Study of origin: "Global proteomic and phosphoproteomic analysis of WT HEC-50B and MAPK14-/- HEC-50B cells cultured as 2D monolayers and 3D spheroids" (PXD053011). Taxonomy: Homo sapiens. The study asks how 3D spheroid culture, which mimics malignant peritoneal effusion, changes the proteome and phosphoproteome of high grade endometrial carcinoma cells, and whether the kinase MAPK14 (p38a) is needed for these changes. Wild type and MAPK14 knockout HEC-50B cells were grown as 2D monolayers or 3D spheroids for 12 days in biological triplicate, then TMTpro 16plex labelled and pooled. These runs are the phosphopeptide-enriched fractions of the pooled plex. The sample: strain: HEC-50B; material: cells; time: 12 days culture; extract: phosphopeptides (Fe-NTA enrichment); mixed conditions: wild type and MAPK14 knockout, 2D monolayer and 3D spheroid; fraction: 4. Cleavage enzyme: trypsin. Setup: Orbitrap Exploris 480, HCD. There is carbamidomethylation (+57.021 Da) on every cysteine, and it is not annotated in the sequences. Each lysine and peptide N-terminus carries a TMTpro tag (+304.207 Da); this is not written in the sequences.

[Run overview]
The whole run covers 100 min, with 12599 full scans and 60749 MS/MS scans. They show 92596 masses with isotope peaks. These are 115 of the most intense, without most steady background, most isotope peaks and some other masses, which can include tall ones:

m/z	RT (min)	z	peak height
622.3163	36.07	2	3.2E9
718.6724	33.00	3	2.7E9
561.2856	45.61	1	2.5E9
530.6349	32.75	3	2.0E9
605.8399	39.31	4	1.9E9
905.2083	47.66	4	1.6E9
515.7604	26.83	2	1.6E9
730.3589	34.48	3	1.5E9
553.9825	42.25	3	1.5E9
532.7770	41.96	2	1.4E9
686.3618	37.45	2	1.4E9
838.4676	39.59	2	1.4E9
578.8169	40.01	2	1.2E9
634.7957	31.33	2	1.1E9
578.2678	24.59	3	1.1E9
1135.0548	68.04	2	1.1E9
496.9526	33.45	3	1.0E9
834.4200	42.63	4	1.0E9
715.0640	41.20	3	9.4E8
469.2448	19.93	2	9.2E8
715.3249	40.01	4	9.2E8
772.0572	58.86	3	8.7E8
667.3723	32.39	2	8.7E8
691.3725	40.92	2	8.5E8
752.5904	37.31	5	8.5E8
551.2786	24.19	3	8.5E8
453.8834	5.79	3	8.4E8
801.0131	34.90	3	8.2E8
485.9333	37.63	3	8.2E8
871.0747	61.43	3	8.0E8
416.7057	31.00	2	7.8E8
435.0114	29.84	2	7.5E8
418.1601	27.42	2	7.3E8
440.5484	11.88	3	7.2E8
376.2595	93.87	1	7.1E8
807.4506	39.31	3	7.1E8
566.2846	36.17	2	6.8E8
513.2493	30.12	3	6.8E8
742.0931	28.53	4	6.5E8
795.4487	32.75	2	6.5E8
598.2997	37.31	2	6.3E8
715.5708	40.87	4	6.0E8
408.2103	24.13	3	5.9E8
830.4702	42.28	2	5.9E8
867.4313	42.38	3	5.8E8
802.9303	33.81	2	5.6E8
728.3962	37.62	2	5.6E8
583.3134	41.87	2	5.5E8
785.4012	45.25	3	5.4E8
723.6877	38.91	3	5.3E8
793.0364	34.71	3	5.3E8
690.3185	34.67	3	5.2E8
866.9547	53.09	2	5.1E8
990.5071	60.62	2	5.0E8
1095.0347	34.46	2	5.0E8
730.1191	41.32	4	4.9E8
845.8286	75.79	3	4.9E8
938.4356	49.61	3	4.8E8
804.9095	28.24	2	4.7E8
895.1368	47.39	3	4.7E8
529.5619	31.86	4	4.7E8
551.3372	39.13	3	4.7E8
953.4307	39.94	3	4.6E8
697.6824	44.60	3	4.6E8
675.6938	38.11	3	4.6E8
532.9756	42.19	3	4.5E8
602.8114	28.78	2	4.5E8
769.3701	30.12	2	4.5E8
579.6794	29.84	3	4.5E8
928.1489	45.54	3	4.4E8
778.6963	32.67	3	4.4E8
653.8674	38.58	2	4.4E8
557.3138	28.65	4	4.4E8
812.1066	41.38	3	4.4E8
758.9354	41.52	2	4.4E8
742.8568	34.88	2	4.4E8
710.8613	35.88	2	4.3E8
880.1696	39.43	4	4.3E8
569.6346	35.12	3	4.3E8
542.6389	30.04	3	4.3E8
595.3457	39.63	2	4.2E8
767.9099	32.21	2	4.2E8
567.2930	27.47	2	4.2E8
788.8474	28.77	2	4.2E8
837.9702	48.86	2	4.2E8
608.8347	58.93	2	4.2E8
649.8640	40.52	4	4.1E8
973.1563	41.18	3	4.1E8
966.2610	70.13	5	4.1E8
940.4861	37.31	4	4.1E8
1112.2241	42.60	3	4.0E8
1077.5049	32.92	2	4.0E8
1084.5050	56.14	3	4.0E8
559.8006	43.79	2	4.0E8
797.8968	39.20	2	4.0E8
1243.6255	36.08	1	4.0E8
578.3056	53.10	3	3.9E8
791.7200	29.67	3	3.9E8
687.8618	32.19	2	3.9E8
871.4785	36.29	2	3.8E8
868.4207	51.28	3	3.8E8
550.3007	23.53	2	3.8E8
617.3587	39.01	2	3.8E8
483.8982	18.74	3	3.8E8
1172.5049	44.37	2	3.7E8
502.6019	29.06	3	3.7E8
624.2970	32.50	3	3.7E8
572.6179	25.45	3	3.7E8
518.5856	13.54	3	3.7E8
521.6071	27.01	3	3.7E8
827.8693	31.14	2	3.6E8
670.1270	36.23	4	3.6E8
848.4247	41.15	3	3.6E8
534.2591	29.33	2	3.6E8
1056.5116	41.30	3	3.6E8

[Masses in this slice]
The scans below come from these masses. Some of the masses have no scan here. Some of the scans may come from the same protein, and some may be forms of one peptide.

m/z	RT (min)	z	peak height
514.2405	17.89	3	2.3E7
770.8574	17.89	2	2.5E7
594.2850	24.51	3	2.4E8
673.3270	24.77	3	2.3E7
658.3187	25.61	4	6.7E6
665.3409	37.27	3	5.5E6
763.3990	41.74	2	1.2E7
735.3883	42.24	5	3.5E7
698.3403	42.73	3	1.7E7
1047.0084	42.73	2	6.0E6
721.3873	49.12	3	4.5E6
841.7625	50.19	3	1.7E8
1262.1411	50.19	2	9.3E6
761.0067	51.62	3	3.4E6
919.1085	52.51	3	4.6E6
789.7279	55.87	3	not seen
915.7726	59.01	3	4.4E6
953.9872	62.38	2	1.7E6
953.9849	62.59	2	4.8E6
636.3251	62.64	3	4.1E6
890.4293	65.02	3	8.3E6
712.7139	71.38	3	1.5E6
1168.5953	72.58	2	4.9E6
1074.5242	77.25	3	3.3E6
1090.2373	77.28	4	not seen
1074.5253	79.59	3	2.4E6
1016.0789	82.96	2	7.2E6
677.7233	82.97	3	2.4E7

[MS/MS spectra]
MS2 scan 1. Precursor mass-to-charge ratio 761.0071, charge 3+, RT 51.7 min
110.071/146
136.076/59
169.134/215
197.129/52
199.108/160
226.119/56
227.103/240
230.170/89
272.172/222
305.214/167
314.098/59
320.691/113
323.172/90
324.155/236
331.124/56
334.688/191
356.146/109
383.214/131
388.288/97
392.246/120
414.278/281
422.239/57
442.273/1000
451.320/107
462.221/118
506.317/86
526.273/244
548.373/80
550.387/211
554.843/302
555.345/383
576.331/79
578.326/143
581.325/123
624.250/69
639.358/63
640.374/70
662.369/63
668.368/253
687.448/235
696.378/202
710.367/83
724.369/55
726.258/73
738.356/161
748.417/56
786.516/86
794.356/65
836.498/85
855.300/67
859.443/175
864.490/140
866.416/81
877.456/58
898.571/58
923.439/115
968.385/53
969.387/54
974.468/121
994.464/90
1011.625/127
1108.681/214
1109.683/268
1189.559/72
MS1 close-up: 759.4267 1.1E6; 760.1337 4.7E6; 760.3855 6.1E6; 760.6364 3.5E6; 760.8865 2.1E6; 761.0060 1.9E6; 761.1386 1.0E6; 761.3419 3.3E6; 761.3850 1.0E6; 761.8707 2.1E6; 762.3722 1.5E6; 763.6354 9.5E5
Top candidate: SWCQGASQDYGLGGAS(ph)PR
Reliability: high, 99%
Ion assignments: 272.172 y2, 624.250 y6, 794.356 y8, 392.246 b1, 578.326 b2, 738.356 b3, 866.416 b4, 923.439 b5, 994.464 b6, 526.273 y6-H3PO4, 639.358 y7-H3PO4, 696.378 y8-H3PO4, 859.443 y9-H3PO4, 974.468 y10-H3PO4, 1189.559 y12-H3PO4, 710.367 a3, 331.124 internal SQD, 136.076 Y immonium, 305.214 whole tag

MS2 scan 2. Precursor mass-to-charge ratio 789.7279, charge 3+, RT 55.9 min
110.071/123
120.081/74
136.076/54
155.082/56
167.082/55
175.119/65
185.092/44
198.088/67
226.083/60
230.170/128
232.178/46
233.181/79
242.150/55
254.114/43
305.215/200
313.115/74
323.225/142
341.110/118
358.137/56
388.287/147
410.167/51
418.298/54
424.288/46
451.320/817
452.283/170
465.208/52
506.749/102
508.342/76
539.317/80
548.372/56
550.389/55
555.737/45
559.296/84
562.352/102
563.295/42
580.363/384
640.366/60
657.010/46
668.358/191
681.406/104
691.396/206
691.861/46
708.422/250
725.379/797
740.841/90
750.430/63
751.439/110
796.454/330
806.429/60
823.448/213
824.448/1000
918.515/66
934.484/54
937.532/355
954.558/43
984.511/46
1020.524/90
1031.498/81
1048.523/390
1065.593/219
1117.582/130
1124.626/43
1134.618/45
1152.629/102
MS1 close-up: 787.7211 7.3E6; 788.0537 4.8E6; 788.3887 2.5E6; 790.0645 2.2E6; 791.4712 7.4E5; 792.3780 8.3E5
Top candidate: FSEGVLQSPS(ph)QDQEK
Reliability: high, 98%
Ion assignments: 451.320 y1, 580.363 y2, 708.422 y3, 823.448 y4, 452.283 b1, 539.317 b2, 668.358 b3, 725.379 b4, 824.448 b5, 937.532 b6, 1065.593 b7, 1152.629 b8, 562.352 y2-H2O, 691.396 y3-NH3, 934.484 y5-NH3, 1020.524 y6-H3PO4, 1117.582 y7-H3PO4, 559.296 y7-H3PO4++, 1134.618 b8-H2O, 424.288 a1, 640.366 a3, 796.454 a5, 1124.626 a8, 167.082 internal SP-H2O, 185.092 internal SP, 242.150 internal LQ, 120.081 F immonium, 305.215 whole tag

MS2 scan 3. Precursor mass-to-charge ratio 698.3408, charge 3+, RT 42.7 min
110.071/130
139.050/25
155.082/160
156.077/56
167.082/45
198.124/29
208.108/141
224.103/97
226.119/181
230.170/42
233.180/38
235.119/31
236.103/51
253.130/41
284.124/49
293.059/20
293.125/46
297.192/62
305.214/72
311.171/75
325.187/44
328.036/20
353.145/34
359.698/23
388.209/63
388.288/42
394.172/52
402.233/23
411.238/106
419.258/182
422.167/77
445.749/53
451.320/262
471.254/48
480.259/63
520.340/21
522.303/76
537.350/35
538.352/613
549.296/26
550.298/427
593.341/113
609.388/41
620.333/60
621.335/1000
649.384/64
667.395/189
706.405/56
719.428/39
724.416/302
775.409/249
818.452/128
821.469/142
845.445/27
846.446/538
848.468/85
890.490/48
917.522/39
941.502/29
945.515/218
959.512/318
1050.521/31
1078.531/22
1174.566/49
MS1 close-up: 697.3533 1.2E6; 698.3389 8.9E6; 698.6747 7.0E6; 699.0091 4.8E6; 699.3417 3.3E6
Top candidate: NMAPGAVCS(ph)PGESK
Reliability: high, 99%
Ion assignments: 451.320 y1, 538.352 y2, 667.395 y3, 724.416 y4, 821.469 y5, 411.238 y5++, 419.258 b1, 550.298 b2, 621.335 b3, 775.409 b5, 846.446 b6, 945.515 b7, 520.340 y2-H2O, 649.384 y3-H2O, 706.405 y4-H2O, 402.233 y5-H2O++, 890.490 y6-H3PO4, 445.749 y6-H3PO4++, 1050.521 y7-H3PO4, 1174.566 b9-H3PO4, 522.303 a2, 593.341 a3, 818.452 a6, 917.522 a7, 155.082 internal PG, 226.119 internal APG, 284.124 internal PGE, 325.187 internal PGAV, 328.036 internal CS(ph), 305.214 whole tag

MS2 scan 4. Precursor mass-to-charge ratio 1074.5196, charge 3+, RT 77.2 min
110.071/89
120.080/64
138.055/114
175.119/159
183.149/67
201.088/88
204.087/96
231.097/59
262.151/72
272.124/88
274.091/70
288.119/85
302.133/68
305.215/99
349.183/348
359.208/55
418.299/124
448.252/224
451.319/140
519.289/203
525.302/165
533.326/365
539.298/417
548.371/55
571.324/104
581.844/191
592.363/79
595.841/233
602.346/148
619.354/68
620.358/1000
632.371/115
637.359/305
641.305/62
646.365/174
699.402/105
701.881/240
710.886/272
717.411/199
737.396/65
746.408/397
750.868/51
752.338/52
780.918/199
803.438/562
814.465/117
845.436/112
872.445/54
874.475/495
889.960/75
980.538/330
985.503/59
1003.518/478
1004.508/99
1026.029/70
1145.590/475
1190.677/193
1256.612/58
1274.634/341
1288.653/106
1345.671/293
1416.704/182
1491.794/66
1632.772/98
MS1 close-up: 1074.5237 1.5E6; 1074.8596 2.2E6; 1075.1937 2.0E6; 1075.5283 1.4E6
Top candidate: LDSPPPS(ph)PITEASEAAEAAEAGNLAVSSR
Reliability: high, 99%
Ion assignments: 175.119 y1, 262.151 y2, 349.183 y3, 448.252 y4, 519.289 y5, 632.371 y6, 803.438 y8, 874.475 y9, 1003.518 y10, 1145.590 y12, 1274.634 y13, 1345.671 y14, 1416.704 y15, 1632.772 y17, 418.299 b1, 533.326 b2, 620.358 b3, 717.411 b4, 814.465 b5, 1288.653 b9, 985.503 y10-H2O, 1256.612 y13-H2O, 602.346 b3-H2O, 699.402 b4-H2O, 980.538 b7-H3PO4, 1190.677 b9-H3PO4, 1491.794 b12-H3PO4, 592.363 a3, 201.088 internal EA, 231.097 internal TE, 272.124 internal EAA, 288.119 internal EAS, 302.133 internal TEA, 305.215 whole tag

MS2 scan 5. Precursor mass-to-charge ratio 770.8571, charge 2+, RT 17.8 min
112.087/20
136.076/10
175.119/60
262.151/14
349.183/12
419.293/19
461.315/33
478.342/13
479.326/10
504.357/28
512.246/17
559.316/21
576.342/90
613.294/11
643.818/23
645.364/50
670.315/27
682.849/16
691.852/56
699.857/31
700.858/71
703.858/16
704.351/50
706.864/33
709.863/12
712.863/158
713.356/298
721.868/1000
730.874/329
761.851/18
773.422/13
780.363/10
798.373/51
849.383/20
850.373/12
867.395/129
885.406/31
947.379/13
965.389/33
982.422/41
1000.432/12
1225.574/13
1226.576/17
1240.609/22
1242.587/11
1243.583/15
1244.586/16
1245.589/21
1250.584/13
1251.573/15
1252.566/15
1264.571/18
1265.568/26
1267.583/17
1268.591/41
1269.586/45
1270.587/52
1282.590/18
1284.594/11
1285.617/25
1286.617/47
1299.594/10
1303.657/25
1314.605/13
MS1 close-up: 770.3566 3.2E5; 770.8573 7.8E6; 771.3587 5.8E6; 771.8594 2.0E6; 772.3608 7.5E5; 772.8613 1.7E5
Top candidate: RDS(ph)QGTYSSR
Reliability: high, 99%
Ion assignments: 175.119 y1, 262.151 y2, 349.183 y3, 512.246 y4, 613.294 y5, 670.315 y6, 798.373 y7, 461.315 b1, 576.342 b2, 780.363 y7-H2O, 867.395 y8-H3PO4, 982.422 y9-H3PO4, 559.316 b2-NH3, 645.364 b3-H3PO4, 773.422 b4-H3PO4, 721.868 prec-H3PO4++, 761.851 prec-H2O++, 112.087 R-NH3 immonium, 136.076 Y immonium

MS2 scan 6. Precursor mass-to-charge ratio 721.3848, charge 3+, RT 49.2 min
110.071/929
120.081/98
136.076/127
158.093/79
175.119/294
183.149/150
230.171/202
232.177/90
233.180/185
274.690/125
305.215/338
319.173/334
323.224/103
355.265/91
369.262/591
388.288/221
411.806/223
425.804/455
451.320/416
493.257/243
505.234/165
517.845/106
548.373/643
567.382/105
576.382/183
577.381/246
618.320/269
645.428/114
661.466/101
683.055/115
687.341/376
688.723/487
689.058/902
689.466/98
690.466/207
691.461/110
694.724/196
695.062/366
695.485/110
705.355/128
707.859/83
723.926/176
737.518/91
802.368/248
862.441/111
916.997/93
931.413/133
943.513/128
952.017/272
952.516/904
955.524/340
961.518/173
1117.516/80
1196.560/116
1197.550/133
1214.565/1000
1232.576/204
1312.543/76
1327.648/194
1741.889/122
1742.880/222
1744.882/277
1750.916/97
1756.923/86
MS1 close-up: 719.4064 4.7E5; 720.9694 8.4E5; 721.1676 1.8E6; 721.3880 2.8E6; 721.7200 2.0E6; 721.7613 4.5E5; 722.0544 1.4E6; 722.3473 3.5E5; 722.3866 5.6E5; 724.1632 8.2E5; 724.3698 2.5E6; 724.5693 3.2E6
Top candidate: KIPSVEDS(ph)LGEGSR
Reliability: high, 99%
Ion assignments: 175.119 y1, 319.173 y3, 505.234 y5, 618.320 y6, 1312.543 y12, 737.518 b1, 369.262 b1++, 425.804 b2++, 517.845 b4++, 567.382 b5++, 158.093 y1-NH3, 687.341 y7-H3PO4, 802.368 y8-H3PO4, 931.413 y9-H3PO4, 1117.516 y11-H3PO4, 1214.565 y12-H3PO4, 1327.648 y13-H3PO4, 723.926 b8-H3PO4++, 688.723 prec-H3PO4+++, 305.215 whole tag, 689.058 prec-H3PO4+++ M+1

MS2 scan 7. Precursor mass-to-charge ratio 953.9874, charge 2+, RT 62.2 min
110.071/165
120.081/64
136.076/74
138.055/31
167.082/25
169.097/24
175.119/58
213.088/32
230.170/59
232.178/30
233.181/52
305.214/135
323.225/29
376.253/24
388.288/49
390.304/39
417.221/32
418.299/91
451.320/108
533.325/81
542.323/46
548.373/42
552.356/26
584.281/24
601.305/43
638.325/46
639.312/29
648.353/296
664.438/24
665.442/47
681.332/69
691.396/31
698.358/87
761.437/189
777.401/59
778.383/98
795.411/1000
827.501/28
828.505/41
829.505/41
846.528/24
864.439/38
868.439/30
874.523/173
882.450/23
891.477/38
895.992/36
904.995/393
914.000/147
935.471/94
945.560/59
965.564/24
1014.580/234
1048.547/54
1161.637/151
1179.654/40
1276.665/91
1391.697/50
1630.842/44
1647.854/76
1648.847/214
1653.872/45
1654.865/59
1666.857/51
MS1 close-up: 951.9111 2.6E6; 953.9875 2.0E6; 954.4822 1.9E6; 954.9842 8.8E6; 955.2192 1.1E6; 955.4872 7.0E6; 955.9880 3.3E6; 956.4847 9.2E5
Top candidate: LDDLLAS(ph)PPPSGGGAR
Reliability: high, 99%
Ion assignments: 175.119 y1, 417.221 y5, 601.305 y7, 698.358 y8, 795.411 y9, 418.299 b1, 533.325 b2, 648.353 b3, 761.437 b4, 874.523 b5, 945.560 b6, 584.281 y7-NH3, 681.332 y8-NH3, 777.401 y9-H2O, 778.383 y9-NH3, 864.439 y10-H3PO4, 935.471 y11-H3PO4, 1048.547 y12-H3PO4, 1161.637 y13-H3PO4, 1276.665 y14-H3PO4, 1391.697 y15-H3PO4, 1014.580 b7-H3PO4, 390.304 a1, 846.528 a5, 904.995 prec-H3PO4++, 305.214 whole tag

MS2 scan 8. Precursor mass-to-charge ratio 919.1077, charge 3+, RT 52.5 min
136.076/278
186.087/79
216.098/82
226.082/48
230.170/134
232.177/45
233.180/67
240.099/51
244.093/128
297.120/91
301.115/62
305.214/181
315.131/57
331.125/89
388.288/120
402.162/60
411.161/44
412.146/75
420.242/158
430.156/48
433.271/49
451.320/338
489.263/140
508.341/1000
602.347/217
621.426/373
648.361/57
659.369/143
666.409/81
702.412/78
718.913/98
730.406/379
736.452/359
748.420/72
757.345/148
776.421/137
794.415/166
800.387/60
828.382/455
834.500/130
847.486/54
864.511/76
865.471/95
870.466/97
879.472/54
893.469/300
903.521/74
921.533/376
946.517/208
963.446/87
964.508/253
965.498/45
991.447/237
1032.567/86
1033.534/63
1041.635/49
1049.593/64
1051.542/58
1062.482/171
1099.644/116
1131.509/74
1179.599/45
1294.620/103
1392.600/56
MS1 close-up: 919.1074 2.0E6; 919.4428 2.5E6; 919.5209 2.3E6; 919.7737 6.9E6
Top candidate: DS(ph)LGAYASQDANEQGQDLGK
Reliability: high, 99%
Ion assignments: 451.320 y1, 508.341 y2, 621.426 y3, 736.452 y4, 864.511 y5, 921.533 y6, 1049.593 y7, 420.242 b1, 757.345 b4, 828.382 b5, 991.447 b6, 1062.482 b7, 1392.600 b10, 847.486 y5-NH3, 903.521 y6-H2O, 1032.567 y7-NH3, 489.263 b2-H3PO4, 602.347 b3-H3PO4, 659.369 b4-H3PO4, 730.406 b5-H3PO4, 893.469 b6-H3PO4, 964.508 b7-H3PO4, 1051.542 b8-H3PO4, 1131.509 b8-H2O, 1179.599 b9-H3PO4, 1294.620 b10-H3PO4, 800.387 a5, 963.446 a6, 186.087 internal AN, 216.098 internal SQ, 244.093 internal QD, 301.115 internal DAN, 315.131 internal QDA, 331.125 internal SQD, 402.162 internal ASQD, 430.156 internal DANE, 136.076 Y immonium, 305.214 whole tag

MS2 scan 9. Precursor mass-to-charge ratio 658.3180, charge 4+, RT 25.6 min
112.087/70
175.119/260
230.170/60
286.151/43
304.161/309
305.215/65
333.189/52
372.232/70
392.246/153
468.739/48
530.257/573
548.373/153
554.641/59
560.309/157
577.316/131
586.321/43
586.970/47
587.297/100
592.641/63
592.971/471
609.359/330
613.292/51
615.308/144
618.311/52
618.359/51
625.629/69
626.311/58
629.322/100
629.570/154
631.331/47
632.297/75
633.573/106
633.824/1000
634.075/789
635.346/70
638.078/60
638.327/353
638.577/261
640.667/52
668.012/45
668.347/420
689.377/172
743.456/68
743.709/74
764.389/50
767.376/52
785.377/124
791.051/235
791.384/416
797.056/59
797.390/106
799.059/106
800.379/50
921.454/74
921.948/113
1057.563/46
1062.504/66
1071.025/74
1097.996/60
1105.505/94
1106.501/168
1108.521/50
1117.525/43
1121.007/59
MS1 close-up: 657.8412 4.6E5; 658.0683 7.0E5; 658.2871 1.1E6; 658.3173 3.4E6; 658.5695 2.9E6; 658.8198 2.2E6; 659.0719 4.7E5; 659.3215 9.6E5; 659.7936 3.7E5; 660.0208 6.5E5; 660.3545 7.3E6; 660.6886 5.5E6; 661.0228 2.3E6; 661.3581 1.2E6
Top candidate: SPAECREEHSKT(ph)PEER
Reliability: fairly high, 90%
Runners-up: SPAECREEHS(ph)KTPEER [very low, 5%]
Ion assignments (top candidate): 175.119 y1, 304.161 y2, 530.257 y4, 392.246 b1, 689.377 b4, 632.297 b8++, 640.667 b11+++, 286.151 y2-H2O, 613.292 y5-H3PO4, 635.346 y8-H3PO4++, 764.389 y10-H3PO4++, 1071.025 y15-H3PO4++, 1117.525 b7-NH3, 633.824 prec-H3PO4++++, 112.087 R-NH3 immonium, 305.215 whole tag, 634.075 prec-H3PO4++++ M+1

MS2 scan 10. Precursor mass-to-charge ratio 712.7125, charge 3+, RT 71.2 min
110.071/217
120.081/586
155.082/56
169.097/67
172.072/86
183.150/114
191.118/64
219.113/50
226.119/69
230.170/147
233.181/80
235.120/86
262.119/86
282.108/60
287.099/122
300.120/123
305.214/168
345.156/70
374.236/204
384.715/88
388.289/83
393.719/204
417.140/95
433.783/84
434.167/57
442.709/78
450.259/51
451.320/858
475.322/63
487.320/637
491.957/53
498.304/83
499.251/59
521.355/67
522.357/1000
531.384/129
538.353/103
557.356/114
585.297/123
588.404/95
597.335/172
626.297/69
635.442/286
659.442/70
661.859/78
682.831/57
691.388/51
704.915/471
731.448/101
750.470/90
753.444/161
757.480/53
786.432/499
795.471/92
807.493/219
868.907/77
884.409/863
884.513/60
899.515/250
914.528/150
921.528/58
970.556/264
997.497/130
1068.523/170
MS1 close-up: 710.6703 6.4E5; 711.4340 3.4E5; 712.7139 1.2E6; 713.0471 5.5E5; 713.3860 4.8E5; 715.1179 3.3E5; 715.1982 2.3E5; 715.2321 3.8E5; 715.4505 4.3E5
Top candidate: S(ph)LPSDLAFNGDLAK
Reliability: high, 99%
Ion assignments: 451.320 y1, 522.357 y2, 635.442 y3, 750.470 y4, 807.493 y5, 921.528 y6, 585.297 b2, 884.409 b5, 997.497 b6, 1068.523 b7, 487.320 b2-H3PO4, 786.432 b5-H3PO4, 899.515 b6-H3PO4, 970.556 b7-H3PO4, 172.072 internal NG, 191.118 internal AF-CO, 219.113 internal AF, 262.119 internal FN, 282.108 internal PSD-H2O, 287.099 internal NGD, 300.120 internal PSD, 434.167 internal FNGD, 120.081 F immonium, 305.214 whole tag

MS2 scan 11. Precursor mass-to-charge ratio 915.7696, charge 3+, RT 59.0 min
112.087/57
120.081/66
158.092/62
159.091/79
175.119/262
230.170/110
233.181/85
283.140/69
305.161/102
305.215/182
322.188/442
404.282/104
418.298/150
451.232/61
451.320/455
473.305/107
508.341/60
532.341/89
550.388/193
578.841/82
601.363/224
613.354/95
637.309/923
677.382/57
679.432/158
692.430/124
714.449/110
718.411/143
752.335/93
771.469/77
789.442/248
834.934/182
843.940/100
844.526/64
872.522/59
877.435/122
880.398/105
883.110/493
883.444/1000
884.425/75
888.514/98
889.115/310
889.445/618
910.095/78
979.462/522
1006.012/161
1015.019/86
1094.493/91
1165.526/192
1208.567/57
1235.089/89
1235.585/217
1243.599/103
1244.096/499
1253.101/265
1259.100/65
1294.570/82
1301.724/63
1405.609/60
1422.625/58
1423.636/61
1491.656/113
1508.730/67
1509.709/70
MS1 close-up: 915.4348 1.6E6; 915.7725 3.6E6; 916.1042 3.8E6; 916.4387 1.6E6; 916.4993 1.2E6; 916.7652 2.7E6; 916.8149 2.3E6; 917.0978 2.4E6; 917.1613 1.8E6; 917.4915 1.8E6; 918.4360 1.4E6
Top candidate: PAQLGTQRS(ph)QEADVQDWEFR
Reliability: high, 99%
Ion assignments: 175.119 y1, 322.188 y2, 451.232 y3, 637.309 y4, 752.335 y5, 880.398 y6, 979.462 y7, 1094.493 y8, 1165.526 y9, 1294.570 y10, 1422.625 y11, 473.305 b2, 601.363 b3, 714.449 b4, 771.469 b5, 872.522 b6, 578.841 b8++, 158.092 y1-NH3, 305.161 y2-NH3, 1405.609 y11-NH3, 1491.656 y12-H3PO4, 613.354 b9-H3PO4++, 677.382 b10-H3PO4++, 834.934 b13-H3PO4++, 1006.012 b16-H3PO4++, 844.526 a6, 883.110 prec-H3PO4+++, 910.095 prec-NH3+++, 112.087 R-NH3 immonium, 120.081 F immonium, 159.091 W immonium, 305.215 whole tag, 883.444 prec-H3PO4+++ M+1, 1423.636 y11 M+1

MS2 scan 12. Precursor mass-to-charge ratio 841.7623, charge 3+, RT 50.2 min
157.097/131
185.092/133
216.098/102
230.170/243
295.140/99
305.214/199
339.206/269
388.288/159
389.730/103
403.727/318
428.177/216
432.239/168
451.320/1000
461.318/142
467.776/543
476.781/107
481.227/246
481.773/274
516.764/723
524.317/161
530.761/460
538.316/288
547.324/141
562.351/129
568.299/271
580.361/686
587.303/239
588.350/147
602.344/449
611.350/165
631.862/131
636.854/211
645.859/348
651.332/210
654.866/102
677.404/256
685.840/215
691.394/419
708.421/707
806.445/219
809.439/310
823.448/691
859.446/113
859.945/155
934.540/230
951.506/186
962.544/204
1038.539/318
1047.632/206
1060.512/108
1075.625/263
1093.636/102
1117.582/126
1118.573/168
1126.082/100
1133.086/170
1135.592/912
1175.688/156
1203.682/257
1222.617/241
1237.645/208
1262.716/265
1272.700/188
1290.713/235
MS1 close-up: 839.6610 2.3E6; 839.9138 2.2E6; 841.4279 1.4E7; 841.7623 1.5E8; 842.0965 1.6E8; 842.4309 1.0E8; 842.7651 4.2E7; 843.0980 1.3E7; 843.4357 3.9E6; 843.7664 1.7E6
Compared with scan 2, the neutral mass is about 156.10 Da heavier. Recurring here: scan 2's y1, y2, y3 and y4.
Top candidate: RFS(ph)EGVLQSPSQDQEK
Reliability: high, 99%
Ion assignments: 451.320 y1, 580.361 y2, 708.421 y3, 823.448 y4, 951.506 y5, 1038.539 y6, 1135.592 y7, 568.299 y7++, 1222.617 y8, 461.318 b1, 481.227 b5++, 1060.512 b6, 530.761 b6++, 587.303 b7++, 651.332 b8++, 562.351 y2-H2O, 691.394 y3-NH3, 1117.582 y7-H2O, 1118.573 y7-NH3, 677.404 b3-H3PO4, 339.206 b3-H3PO4++, 806.445 b4-H3PO4, 403.727 b4-H3PO4++, 432.239 b5-H3PO4++, 962.544 b6-H3PO4, 481.773 b6-H3PO4++, 1075.625 b7-H3PO4, 538.316 b7-H3PO4++, 1203.682 b8-H3PO4, 602.344 b8-H3PO4++, 1290.713 b9-H3PO4, 645.859 b9-H3PO4++, 685.840 b9-H2O++, 859.446 b13-H3PO4++, 157.097 internal GV, 185.092 internal SP, 216.098 internal QS, 428.177 internal PSQD, 305.214 whole tag, 859.945 b13-H3PO4++ M+1

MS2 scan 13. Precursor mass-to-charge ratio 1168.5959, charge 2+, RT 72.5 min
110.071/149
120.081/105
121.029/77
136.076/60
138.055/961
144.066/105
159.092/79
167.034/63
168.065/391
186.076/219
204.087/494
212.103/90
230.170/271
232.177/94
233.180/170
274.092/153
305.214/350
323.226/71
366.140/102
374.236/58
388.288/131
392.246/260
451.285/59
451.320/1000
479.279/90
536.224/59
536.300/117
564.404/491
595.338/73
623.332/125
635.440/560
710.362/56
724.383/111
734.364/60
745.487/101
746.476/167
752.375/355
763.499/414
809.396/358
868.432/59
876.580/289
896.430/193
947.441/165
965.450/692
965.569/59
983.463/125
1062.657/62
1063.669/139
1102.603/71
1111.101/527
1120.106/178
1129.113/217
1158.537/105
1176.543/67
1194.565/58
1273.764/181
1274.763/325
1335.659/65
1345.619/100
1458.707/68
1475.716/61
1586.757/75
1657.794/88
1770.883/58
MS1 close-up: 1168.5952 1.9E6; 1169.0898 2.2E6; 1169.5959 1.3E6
Top candidate: SSGSEGSS(ph)PNWLQALK
Reliability: high, 99%
Ion assignments: 451.320 y1, 564.404 y2, 635.440 y3, 763.499 y4, 876.580 y5, 1062.657 y6, 1273.764 y8, 392.246 b1, 479.279 b2, 536.300 b3, 623.332 b4, 752.375 b5, 809.396 b6, 896.430 b7, 745.487 y4-H2O, 746.476 y4-NH3, 734.364 b5-H2O, 965.450 b8-H3PO4, 1176.543 b10-H3PO4, 1475.716 b12-H3PO4, 451.285 a2, 595.338 a4, 724.383 a5, 868.432 a7, 212.103 internal PN, 710.362 internal PNWLQA, 159.092 W immonium, 305.214 whole tag

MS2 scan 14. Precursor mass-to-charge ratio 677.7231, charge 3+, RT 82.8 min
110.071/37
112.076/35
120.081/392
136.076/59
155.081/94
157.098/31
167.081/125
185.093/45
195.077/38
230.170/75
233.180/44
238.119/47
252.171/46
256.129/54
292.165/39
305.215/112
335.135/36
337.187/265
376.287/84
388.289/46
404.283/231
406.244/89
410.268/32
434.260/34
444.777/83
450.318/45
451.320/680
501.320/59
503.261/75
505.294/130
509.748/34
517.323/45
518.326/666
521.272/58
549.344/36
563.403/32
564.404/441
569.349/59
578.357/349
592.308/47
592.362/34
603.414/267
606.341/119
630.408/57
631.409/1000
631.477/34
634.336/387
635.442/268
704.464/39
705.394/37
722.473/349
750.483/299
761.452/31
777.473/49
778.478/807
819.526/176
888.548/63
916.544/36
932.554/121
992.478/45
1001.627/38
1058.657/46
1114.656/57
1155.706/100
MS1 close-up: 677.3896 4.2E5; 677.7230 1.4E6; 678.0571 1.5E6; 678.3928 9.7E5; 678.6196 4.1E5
Top candidate: VNLFPGLS(ph)PSALK
Reliability: high, 99%
Ion assignments: 451.320 y1, 564.404 y2, 635.442 y3, 722.473 y4, 819.526 y5, 410.268 y5++, 404.283 b1, 518.326 b2, 631.409 b3, 778.478 b4, 932.554 b6, 704.464 y4-H2O, 888.548 y6-H3PO4, 444.777 y6-H3PO4++, 1001.627 y7-H3PO4, 501.320 y7-H3PO4++, 1058.657 y8-H3PO4, 1155.706 y9-H3PO4, 578.357 y9-H3PO4++, 761.452 b4-NH3, 1114.656 b8-H3PO4, 376.287 a1, 603.414 a3, 750.483 a4, 155.081 internal PG, 157.098 internal PS-CO, 167.081 internal PS-H2O, 185.093 internal PS, 238.119 internal PSA-H2O, 256.129 internal PSA, 120.081 F immonium, 305.215 whole tag

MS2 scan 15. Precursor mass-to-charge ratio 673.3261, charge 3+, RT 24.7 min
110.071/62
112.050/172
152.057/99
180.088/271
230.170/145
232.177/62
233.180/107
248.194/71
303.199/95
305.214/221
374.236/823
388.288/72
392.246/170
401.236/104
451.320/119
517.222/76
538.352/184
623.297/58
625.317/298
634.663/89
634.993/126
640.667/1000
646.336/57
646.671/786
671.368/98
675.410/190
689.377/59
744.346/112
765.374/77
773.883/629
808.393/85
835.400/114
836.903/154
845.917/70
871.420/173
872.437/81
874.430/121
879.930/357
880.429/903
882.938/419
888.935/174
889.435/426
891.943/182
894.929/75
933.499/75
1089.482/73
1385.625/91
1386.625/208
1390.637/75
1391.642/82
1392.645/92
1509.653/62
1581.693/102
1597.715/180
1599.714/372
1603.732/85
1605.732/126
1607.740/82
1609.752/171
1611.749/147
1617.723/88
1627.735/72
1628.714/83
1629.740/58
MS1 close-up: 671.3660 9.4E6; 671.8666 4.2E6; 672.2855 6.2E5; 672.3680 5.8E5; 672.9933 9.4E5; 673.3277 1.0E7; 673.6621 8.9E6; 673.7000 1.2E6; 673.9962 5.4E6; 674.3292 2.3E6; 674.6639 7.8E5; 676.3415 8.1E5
Top candidate: S(ph)PAECREEHSK
Reliability: high, 99%
Ion assignments: 451.320 y1, 538.352 y2, 675.410 y3, 933.499 y5, 625.317 y7++, 773.883 y10++, 765.374 y10-NH3++, 671.368 b4-H3PO4, 623.297 b8-H3PO4++, 640.667 prec-H3PO4+++, 517.222 internal AECR, 110.071 H immonium, 305.214 whole tag

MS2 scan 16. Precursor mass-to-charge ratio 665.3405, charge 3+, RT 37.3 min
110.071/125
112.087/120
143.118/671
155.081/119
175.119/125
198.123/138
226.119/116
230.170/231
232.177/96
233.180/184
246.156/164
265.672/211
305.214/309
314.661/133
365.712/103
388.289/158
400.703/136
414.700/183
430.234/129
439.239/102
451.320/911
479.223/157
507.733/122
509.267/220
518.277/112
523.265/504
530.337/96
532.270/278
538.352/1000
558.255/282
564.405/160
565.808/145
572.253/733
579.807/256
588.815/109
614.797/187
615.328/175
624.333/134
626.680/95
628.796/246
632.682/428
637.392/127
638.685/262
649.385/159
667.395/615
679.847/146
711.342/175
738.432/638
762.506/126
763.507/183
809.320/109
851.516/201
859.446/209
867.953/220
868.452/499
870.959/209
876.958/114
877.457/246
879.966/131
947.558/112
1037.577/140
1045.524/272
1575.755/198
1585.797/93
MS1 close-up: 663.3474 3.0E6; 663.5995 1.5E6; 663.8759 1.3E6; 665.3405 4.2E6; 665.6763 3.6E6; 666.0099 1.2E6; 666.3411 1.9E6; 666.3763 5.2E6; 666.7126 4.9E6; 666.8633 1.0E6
Top candidate: RS(ph)AEEGELAESK
Reliability: medium, 75%
Ion assignments: 451.320 y1, 538.352 y2, 667.395 y3, 738.432 y4, 851.516 y5, 1037.577 y7, 314.661 b2++, 414.700 b4++, 479.223 b5++, 507.733 b6++, 572.253 b7++, 628.796 b8++, 649.385 y3-H2O, 530.337 b2-H3PO4, 265.672 b2-H3PO4++, 365.712 b4-H3PO4++, 430.234 b5-H3PO4++, 1045.524 b7-H3PO4, 523.265 b7-H3PO4++, 579.807 b8-H3PO4++, 615.328 b9-H3PO4++, 679.847 b10-H3PO4++, 632.682 prec-H3PO4+++, 112.087 R-NH3 immonium, 305.214 whole tag

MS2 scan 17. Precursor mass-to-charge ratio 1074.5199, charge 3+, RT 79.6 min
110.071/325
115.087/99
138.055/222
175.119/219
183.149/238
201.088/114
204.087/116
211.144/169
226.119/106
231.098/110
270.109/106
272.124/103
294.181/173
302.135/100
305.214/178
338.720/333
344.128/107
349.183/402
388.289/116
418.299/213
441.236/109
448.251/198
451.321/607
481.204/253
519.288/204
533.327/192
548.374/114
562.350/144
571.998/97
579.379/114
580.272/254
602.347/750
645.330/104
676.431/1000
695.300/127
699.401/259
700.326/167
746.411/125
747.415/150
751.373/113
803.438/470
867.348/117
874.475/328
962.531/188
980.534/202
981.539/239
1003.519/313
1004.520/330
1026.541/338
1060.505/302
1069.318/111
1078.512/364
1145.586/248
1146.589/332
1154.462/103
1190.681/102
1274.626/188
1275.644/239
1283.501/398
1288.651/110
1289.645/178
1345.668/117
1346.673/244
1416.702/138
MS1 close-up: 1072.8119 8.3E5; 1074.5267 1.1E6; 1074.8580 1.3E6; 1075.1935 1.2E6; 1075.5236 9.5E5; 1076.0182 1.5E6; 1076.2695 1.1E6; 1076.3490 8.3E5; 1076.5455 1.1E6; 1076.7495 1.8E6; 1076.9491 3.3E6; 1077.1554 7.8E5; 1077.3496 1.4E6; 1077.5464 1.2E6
Same precursor as scan 4, but 2 min later. A modification may sit on another residue here, which would move the fragments between the two sites. Recurring here: scan 4's y5, y8, y9, y10, y12, y13, y14 and y15.
Top candidate: LDS(ph)PPPSPITEASEAAEAAEAGNLAVSSR
Reliability: high, 99%
Ion assignments: 175.119 y1, 349.183 y3, 448.251 y4, 519.288 y5, 746.411 y7, 803.438 y8, 874.475 y9, 1003.519 y10, 1145.586 y12, 1274.626 y13, 1345.668 y14, 1416.702 y15, 418.299 b1, 533.327 b2, 700.326 b3, 1078.512 b7, 1288.651 b9, 602.347 b3-H3PO4, 699.401 b4-H3PO4, 980.534 b7-H3PO4, 1060.505 b7-H2O, 1190.681 b9-H3PO4, 272.124 internal EAA, 302.135 internal TEA, 441.236 internal PITE, 305.214 whole tag, 981.539 b7-H3PO4 M+1, 1004.520 y10 M+1, 1146.589 y12 M+1

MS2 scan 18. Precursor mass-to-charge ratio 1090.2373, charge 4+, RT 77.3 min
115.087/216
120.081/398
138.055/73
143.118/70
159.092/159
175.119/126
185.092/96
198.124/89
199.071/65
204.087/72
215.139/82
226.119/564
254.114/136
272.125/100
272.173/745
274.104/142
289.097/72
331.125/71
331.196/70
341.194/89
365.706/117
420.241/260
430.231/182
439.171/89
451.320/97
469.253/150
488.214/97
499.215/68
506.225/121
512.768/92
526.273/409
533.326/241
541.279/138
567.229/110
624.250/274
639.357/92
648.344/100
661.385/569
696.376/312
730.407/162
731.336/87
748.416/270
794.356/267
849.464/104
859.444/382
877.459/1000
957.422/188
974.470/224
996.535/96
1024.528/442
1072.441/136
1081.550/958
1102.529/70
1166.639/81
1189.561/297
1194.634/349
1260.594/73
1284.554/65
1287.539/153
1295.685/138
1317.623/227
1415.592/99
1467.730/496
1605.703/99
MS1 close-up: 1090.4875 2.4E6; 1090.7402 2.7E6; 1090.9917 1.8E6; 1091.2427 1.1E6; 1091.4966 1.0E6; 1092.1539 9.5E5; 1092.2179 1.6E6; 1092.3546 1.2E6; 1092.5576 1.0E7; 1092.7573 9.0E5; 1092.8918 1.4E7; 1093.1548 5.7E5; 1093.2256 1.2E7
Against scan 1, the neutral mass is about 2076.92 Da heavier. Shared peaks include that scan's y2, y6 and y8.
Top candidate: DLQSEFGITGDPQPSSFSPSSWCQGASQDYGLGGAS(ph)PR
Reliability: high, 99%
Ion assignments: 175.119 y1, 272.173 y2, 439.171 y3, 567.229 y5, 624.250 y6, 794.356 y8, 957.422 y9, 1072.441 y10, 1287.539 y12, 1415.592 y14, 420.241 b1, 533.326 b2, 661.385 b3, 748.416 b4, 877.459 b5, 1024.528 b6, 1081.550 b7, 1194.634 b8, 1295.685 b9, 1467.730 b11, 341.194 y3-H3PO4, 469.253 y5-H3PO4, 526.273 y6-H3PO4, 639.357 y7-H3PO4, 696.376 y8-H3PO4, 974.470 y10-H3PO4, 1102.529 y11-H3PO4, 1189.561 y12-H3PO4, 1260.594 y13-H3PO4, 1317.623 y14-H3PO4, 1605.703 y16-H3PO4, 1284.554 y25-H3PO4++, 730.407 b4-H2O, 859.444 b5-H2O, 849.464 a5, 996.535 a6, 1166.639 a8, 185.092 internal PS, 198.124 internal PQ-CO, 215.139 internal IT, 226.119 internal PQ, 254.114 internal PSS-H2O, 272.125 internal PSS, 274.104 internal TGD, 289.097 internal CQ, 331.125 internal SQD, 506.225 internal PSSFS, 120.081 F immonium, 159.092 W immonium

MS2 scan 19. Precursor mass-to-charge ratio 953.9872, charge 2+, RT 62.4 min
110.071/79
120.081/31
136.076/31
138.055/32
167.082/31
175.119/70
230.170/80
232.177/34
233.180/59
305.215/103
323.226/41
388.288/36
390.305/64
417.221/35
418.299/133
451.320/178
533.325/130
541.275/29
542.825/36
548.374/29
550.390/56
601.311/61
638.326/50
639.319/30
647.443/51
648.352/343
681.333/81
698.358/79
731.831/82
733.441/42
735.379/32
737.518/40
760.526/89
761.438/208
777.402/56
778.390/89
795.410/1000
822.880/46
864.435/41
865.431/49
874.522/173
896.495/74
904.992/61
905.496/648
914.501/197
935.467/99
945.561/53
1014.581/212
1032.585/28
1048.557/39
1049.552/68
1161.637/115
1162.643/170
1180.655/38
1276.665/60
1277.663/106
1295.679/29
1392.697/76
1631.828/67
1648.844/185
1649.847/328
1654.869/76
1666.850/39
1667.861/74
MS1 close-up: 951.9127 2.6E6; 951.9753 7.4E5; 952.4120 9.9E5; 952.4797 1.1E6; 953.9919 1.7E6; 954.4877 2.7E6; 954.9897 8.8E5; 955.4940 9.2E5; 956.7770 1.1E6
The same precursor as scan 7 and at about the same time. The peaks in common include that scan's b4, b5, b6, y1, y5, y7, y8 and y9.
Top candidate: LDDLLAS(ph)PPPSGGGAR
Reliability: high, 99%
Ion assignments: 175.119 y1, 417.221 y5, 601.311 y7, 698.358 y8, 795.410 y9, 418.299 b1, 533.325 b2, 648.352 b3, 761.438 b4, 874.522 b5, 945.561 b6, 681.333 y8-NH3, 777.402 y9-H2O, 778.390 y9-NH3, 864.435 y10-H3PO4, 935.467 y11-H3PO4, 1048.557 y12-H3PO4, 1161.637 y13-H3PO4, 1276.665 y14-H3PO4, 1014.581 b7-H3PO4, 390.305 a1, 733.441 a4, 904.992 prec-H3PO4++, 305.215 whole tag

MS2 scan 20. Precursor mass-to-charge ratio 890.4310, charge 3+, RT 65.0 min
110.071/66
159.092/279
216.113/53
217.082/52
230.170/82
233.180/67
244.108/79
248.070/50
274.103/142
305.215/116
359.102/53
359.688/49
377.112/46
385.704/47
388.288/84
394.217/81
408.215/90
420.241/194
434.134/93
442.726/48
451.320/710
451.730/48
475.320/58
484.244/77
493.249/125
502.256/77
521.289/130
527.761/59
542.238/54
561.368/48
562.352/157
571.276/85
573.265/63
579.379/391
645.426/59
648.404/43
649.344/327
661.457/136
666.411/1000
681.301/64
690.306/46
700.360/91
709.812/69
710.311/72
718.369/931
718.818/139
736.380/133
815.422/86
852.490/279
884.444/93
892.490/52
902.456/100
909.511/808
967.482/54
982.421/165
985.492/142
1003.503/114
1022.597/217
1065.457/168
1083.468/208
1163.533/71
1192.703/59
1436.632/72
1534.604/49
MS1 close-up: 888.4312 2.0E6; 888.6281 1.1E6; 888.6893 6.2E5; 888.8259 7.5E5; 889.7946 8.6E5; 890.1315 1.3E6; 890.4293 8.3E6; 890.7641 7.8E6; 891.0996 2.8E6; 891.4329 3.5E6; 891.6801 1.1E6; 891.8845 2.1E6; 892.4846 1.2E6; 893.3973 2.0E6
Top candidate: DTQS(ph)PSTCSEGLLGWSQK
Reliability: high, 98%
Ion assignments: 451.320 y1, 579.379 y2, 666.411 y3, 852.490 y4, 909.511 y5, 1022.597 y6, 1192.703 y8, 420.241 b1, 521.289 b2, 649.344 b3, 1534.604 b11, 561.368 y2-H2O, 562.352 y2-NH3, 648.404 y3-H2O, 892.490 y5-NH3, 718.369 b4-H3PO4, 815.422 b5-H3PO4, 902.456 b6-H3PO4, 982.421 b6-H2O, 1003.503 b7-H3PO4, 1083.468 b7-H2O, 1163.533 b8-H3PO4, 1436.632 b11-H3PO4, 216.113 internal GW-CO, 217.082 internal SE, 244.108 internal GW, 248.070 internal CS, 274.103 internal SEG, 359.102 internal CSE-H2O, 377.112 internal CSE, 434.134 internal CSEG, 159.092 W immonium, 305.215 whole tag

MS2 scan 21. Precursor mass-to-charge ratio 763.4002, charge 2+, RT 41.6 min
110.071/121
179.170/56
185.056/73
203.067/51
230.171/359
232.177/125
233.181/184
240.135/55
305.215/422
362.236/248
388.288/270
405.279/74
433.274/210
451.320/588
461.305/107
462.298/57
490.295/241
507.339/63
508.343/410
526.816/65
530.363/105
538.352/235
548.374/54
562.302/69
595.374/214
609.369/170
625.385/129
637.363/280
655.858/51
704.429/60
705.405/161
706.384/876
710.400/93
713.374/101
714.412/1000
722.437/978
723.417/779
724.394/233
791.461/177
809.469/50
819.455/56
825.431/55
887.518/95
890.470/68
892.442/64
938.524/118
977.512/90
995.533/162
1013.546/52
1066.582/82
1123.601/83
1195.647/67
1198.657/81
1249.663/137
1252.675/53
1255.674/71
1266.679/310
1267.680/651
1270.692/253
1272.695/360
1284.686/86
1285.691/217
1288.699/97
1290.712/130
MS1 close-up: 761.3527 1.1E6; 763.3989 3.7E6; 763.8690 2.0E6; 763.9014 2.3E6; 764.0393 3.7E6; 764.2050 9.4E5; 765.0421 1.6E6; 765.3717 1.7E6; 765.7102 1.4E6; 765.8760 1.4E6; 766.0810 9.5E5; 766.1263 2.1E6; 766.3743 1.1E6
Top candidate: GAGFS(ph)PSSK
Reliability: high, 99%
Ion assignments: 451.320 y1, 538.352 y2, 625.385 y3, 722.437 y4, 362.236 b1, 433.274 b2, 490.295 b3, 637.363 b4, 704.429 y4-H2O, 705.405 y4-NH3, 791.461 y5-H3PO4, 938.524 y6-H3PO4, 1066.582 y8-H3PO4, 706.384 b5-H3PO4, 890.470 b7-H3PO4, 405.279 a2, 462.298 a3, 609.369 a4, 714.412 prec-H3PO4++, 305.215 whole tag

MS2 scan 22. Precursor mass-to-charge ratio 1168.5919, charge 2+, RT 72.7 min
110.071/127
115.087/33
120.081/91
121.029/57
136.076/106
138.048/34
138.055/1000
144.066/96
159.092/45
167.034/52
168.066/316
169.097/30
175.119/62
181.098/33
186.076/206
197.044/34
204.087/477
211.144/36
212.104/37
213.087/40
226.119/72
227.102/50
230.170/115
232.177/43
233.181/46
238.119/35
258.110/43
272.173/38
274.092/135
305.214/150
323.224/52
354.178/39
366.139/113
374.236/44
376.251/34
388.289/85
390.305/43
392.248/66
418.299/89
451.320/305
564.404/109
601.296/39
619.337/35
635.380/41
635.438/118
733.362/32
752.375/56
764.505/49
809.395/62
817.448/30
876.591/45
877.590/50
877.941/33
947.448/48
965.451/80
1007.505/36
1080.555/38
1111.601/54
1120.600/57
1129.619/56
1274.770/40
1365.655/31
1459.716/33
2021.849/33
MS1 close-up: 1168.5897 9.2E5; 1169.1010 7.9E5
The same precursor as scan 13 and at about the same time. Shared peaks include that scan's b1, b5, b6, y1, y2, y3 and y5.
Top candidate: SSGSEGSS(ph)PNWLQALK
Reliability: medium, 80%
Runners-up: SSGSEGS(ph)SPNWLQALK [very low, 20%]
Ion assignments (top candidate): 451.320 y1, 564.404 y2, 635.438 y3, 876.591 y5, 392.248 b1, 752.375 b5, 809.395 b6, 965.451 b8-H3PO4, 159.092 W immonium, 305.214 whole tag, 877.590 y5 M+1

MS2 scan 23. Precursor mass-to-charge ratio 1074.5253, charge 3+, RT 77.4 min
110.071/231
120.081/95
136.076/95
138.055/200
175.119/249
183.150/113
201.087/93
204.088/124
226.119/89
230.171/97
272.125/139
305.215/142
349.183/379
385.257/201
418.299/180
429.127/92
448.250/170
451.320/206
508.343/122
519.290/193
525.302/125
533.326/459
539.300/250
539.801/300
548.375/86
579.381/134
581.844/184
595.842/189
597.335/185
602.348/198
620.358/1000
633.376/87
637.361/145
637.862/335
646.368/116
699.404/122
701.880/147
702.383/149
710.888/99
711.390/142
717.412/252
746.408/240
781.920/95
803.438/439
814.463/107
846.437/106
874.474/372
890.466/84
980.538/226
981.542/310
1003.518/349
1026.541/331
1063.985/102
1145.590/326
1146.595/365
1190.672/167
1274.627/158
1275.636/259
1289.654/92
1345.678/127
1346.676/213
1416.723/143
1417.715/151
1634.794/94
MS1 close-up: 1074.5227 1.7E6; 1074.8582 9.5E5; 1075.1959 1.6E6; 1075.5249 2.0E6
The same precursor as scan 17, but 2 min earlier. A modification may sit on another residue here, which would move the fragments between the two sites. The peaks in common include scan 17's y4, y5, y8, y9, y10, y12, y13 and y14.
Top candidate: LDSPPPS(ph)PITEASEAAEAAEAGNLAVSSR
Reliability: high, 99%
Ion assignments: 175.119 y1, 349.183 y3, 448.250 y4, 519.290 y5, 803.438 y8, 874.474 y9, 1003.518 y10, 1145.590 y12, 1274.627 y13, 1345.678 y14, 418.299 b1, 533.326 b2, 620.358 b3, 717.412 b4, 814.463 b5, 602.348 b3-H2O, 699.404 b4-H2O, 980.538 b7-H3PO4, 1190.672 b9-H3PO4, 201.087 internal EA, 272.125 internal EAA, 305.215 whole tag, 1146.595 y12 M+1

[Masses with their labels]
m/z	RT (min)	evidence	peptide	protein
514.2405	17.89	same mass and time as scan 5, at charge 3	RDS(ph)QGTYSSR	TNKS1BP1
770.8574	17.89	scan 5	RDS(ph)QGTYSSR	TNKS1BP1
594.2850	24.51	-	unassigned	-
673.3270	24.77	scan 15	S(ph)PAECREEHSK	TNKS1BP1
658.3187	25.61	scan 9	SPAECREEHSKT(ph)PEER (site uncertain)	TNKS1BP1
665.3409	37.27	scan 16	RS(ph)AEEGELAESK (uncertain)	TNKS1BP1, if the peptide is right
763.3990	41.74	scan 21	GAGFS(ph)PSSK	TNKS1BP1
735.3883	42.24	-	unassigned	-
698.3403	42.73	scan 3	NMAPGAVCS(ph)PGESK	TNKS1BP1
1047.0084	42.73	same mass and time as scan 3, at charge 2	NMAPGAVCS(ph)PGESK	TNKS1BP1
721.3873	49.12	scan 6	KIPSVEDS(ph)LGEGSR	TNKS1BP1
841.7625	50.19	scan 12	RFS(ph)EGVLQSPSQDQEK	TNKS1BP1
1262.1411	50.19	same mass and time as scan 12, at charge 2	RFS(ph)EGVLQSPSQDQEK	TNKS1BP1
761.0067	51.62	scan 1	SWCQGASQDYGLGGAS(ph)PR	TNKS1BP1
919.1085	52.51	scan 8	DS(ph)LGAYASQDANEQGQDLGK	TNKS1BP1
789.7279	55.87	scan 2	FSEGVLQSPS(ph)QDQEK	TNKS1BP1
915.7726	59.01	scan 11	PAQLGTQRS(ph)QEADVQDWEFR	TNKS1BP1
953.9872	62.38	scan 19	LDDLLAS(ph)PPPSGGGAR	TNKS1BP1
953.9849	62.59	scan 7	LDDLLAS(ph)PPPSGGGAR	TNKS1BP1
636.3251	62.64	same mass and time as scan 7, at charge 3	LDDLLAS(ph)PPPSGGGAR	TNKS1BP1
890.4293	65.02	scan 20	DTQS(ph)PSTCSEGLLGWSQK	TNKS1BP1
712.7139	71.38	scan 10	S(ph)LPSDLAFNGDLAK	TNKS1BP1
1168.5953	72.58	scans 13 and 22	SSGSEGSS(ph)PNWLQALK	TNKS1BP1
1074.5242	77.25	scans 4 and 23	LDSPPPS(ph)PITEASEAAEAAEAGNLAVSSR	TNKS1BP1
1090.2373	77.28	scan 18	DLQSEFGITGDPQPSSFSPSSWCQGASQDYGLGGAS(ph)PR	TNKS1BP1
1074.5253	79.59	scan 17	LDS(ph)PPPSPITEASEAAEAAEAGNLAVSSR	TNKS1BP1
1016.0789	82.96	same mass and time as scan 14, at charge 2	VNLFPGLS(ph)PSALK	TNKS1BP1
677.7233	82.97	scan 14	VNLFPGLS(ph)PSALK	TNKS1BP1

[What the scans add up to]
- Scans 1, 2, 3, 4, 5, 6, 7, 8, 9, 10, 11, 12, 13, 14, 15, 17, 18, 19, 20, 21, 22 and 23: 18 peptides of 182 kDa tankyrase-1-binding protein (TNKS1BP1, Q9C0C2). These scans cover residues 228-257, 427-442, 492-520, 685-700, 709-764, 828-847, 849-858, 892-911, 1001-1014, 1134-1142, 1289-1302, 1645-1657 and 1708-1723 of its 1729 residues. Scan 16 may belong here too.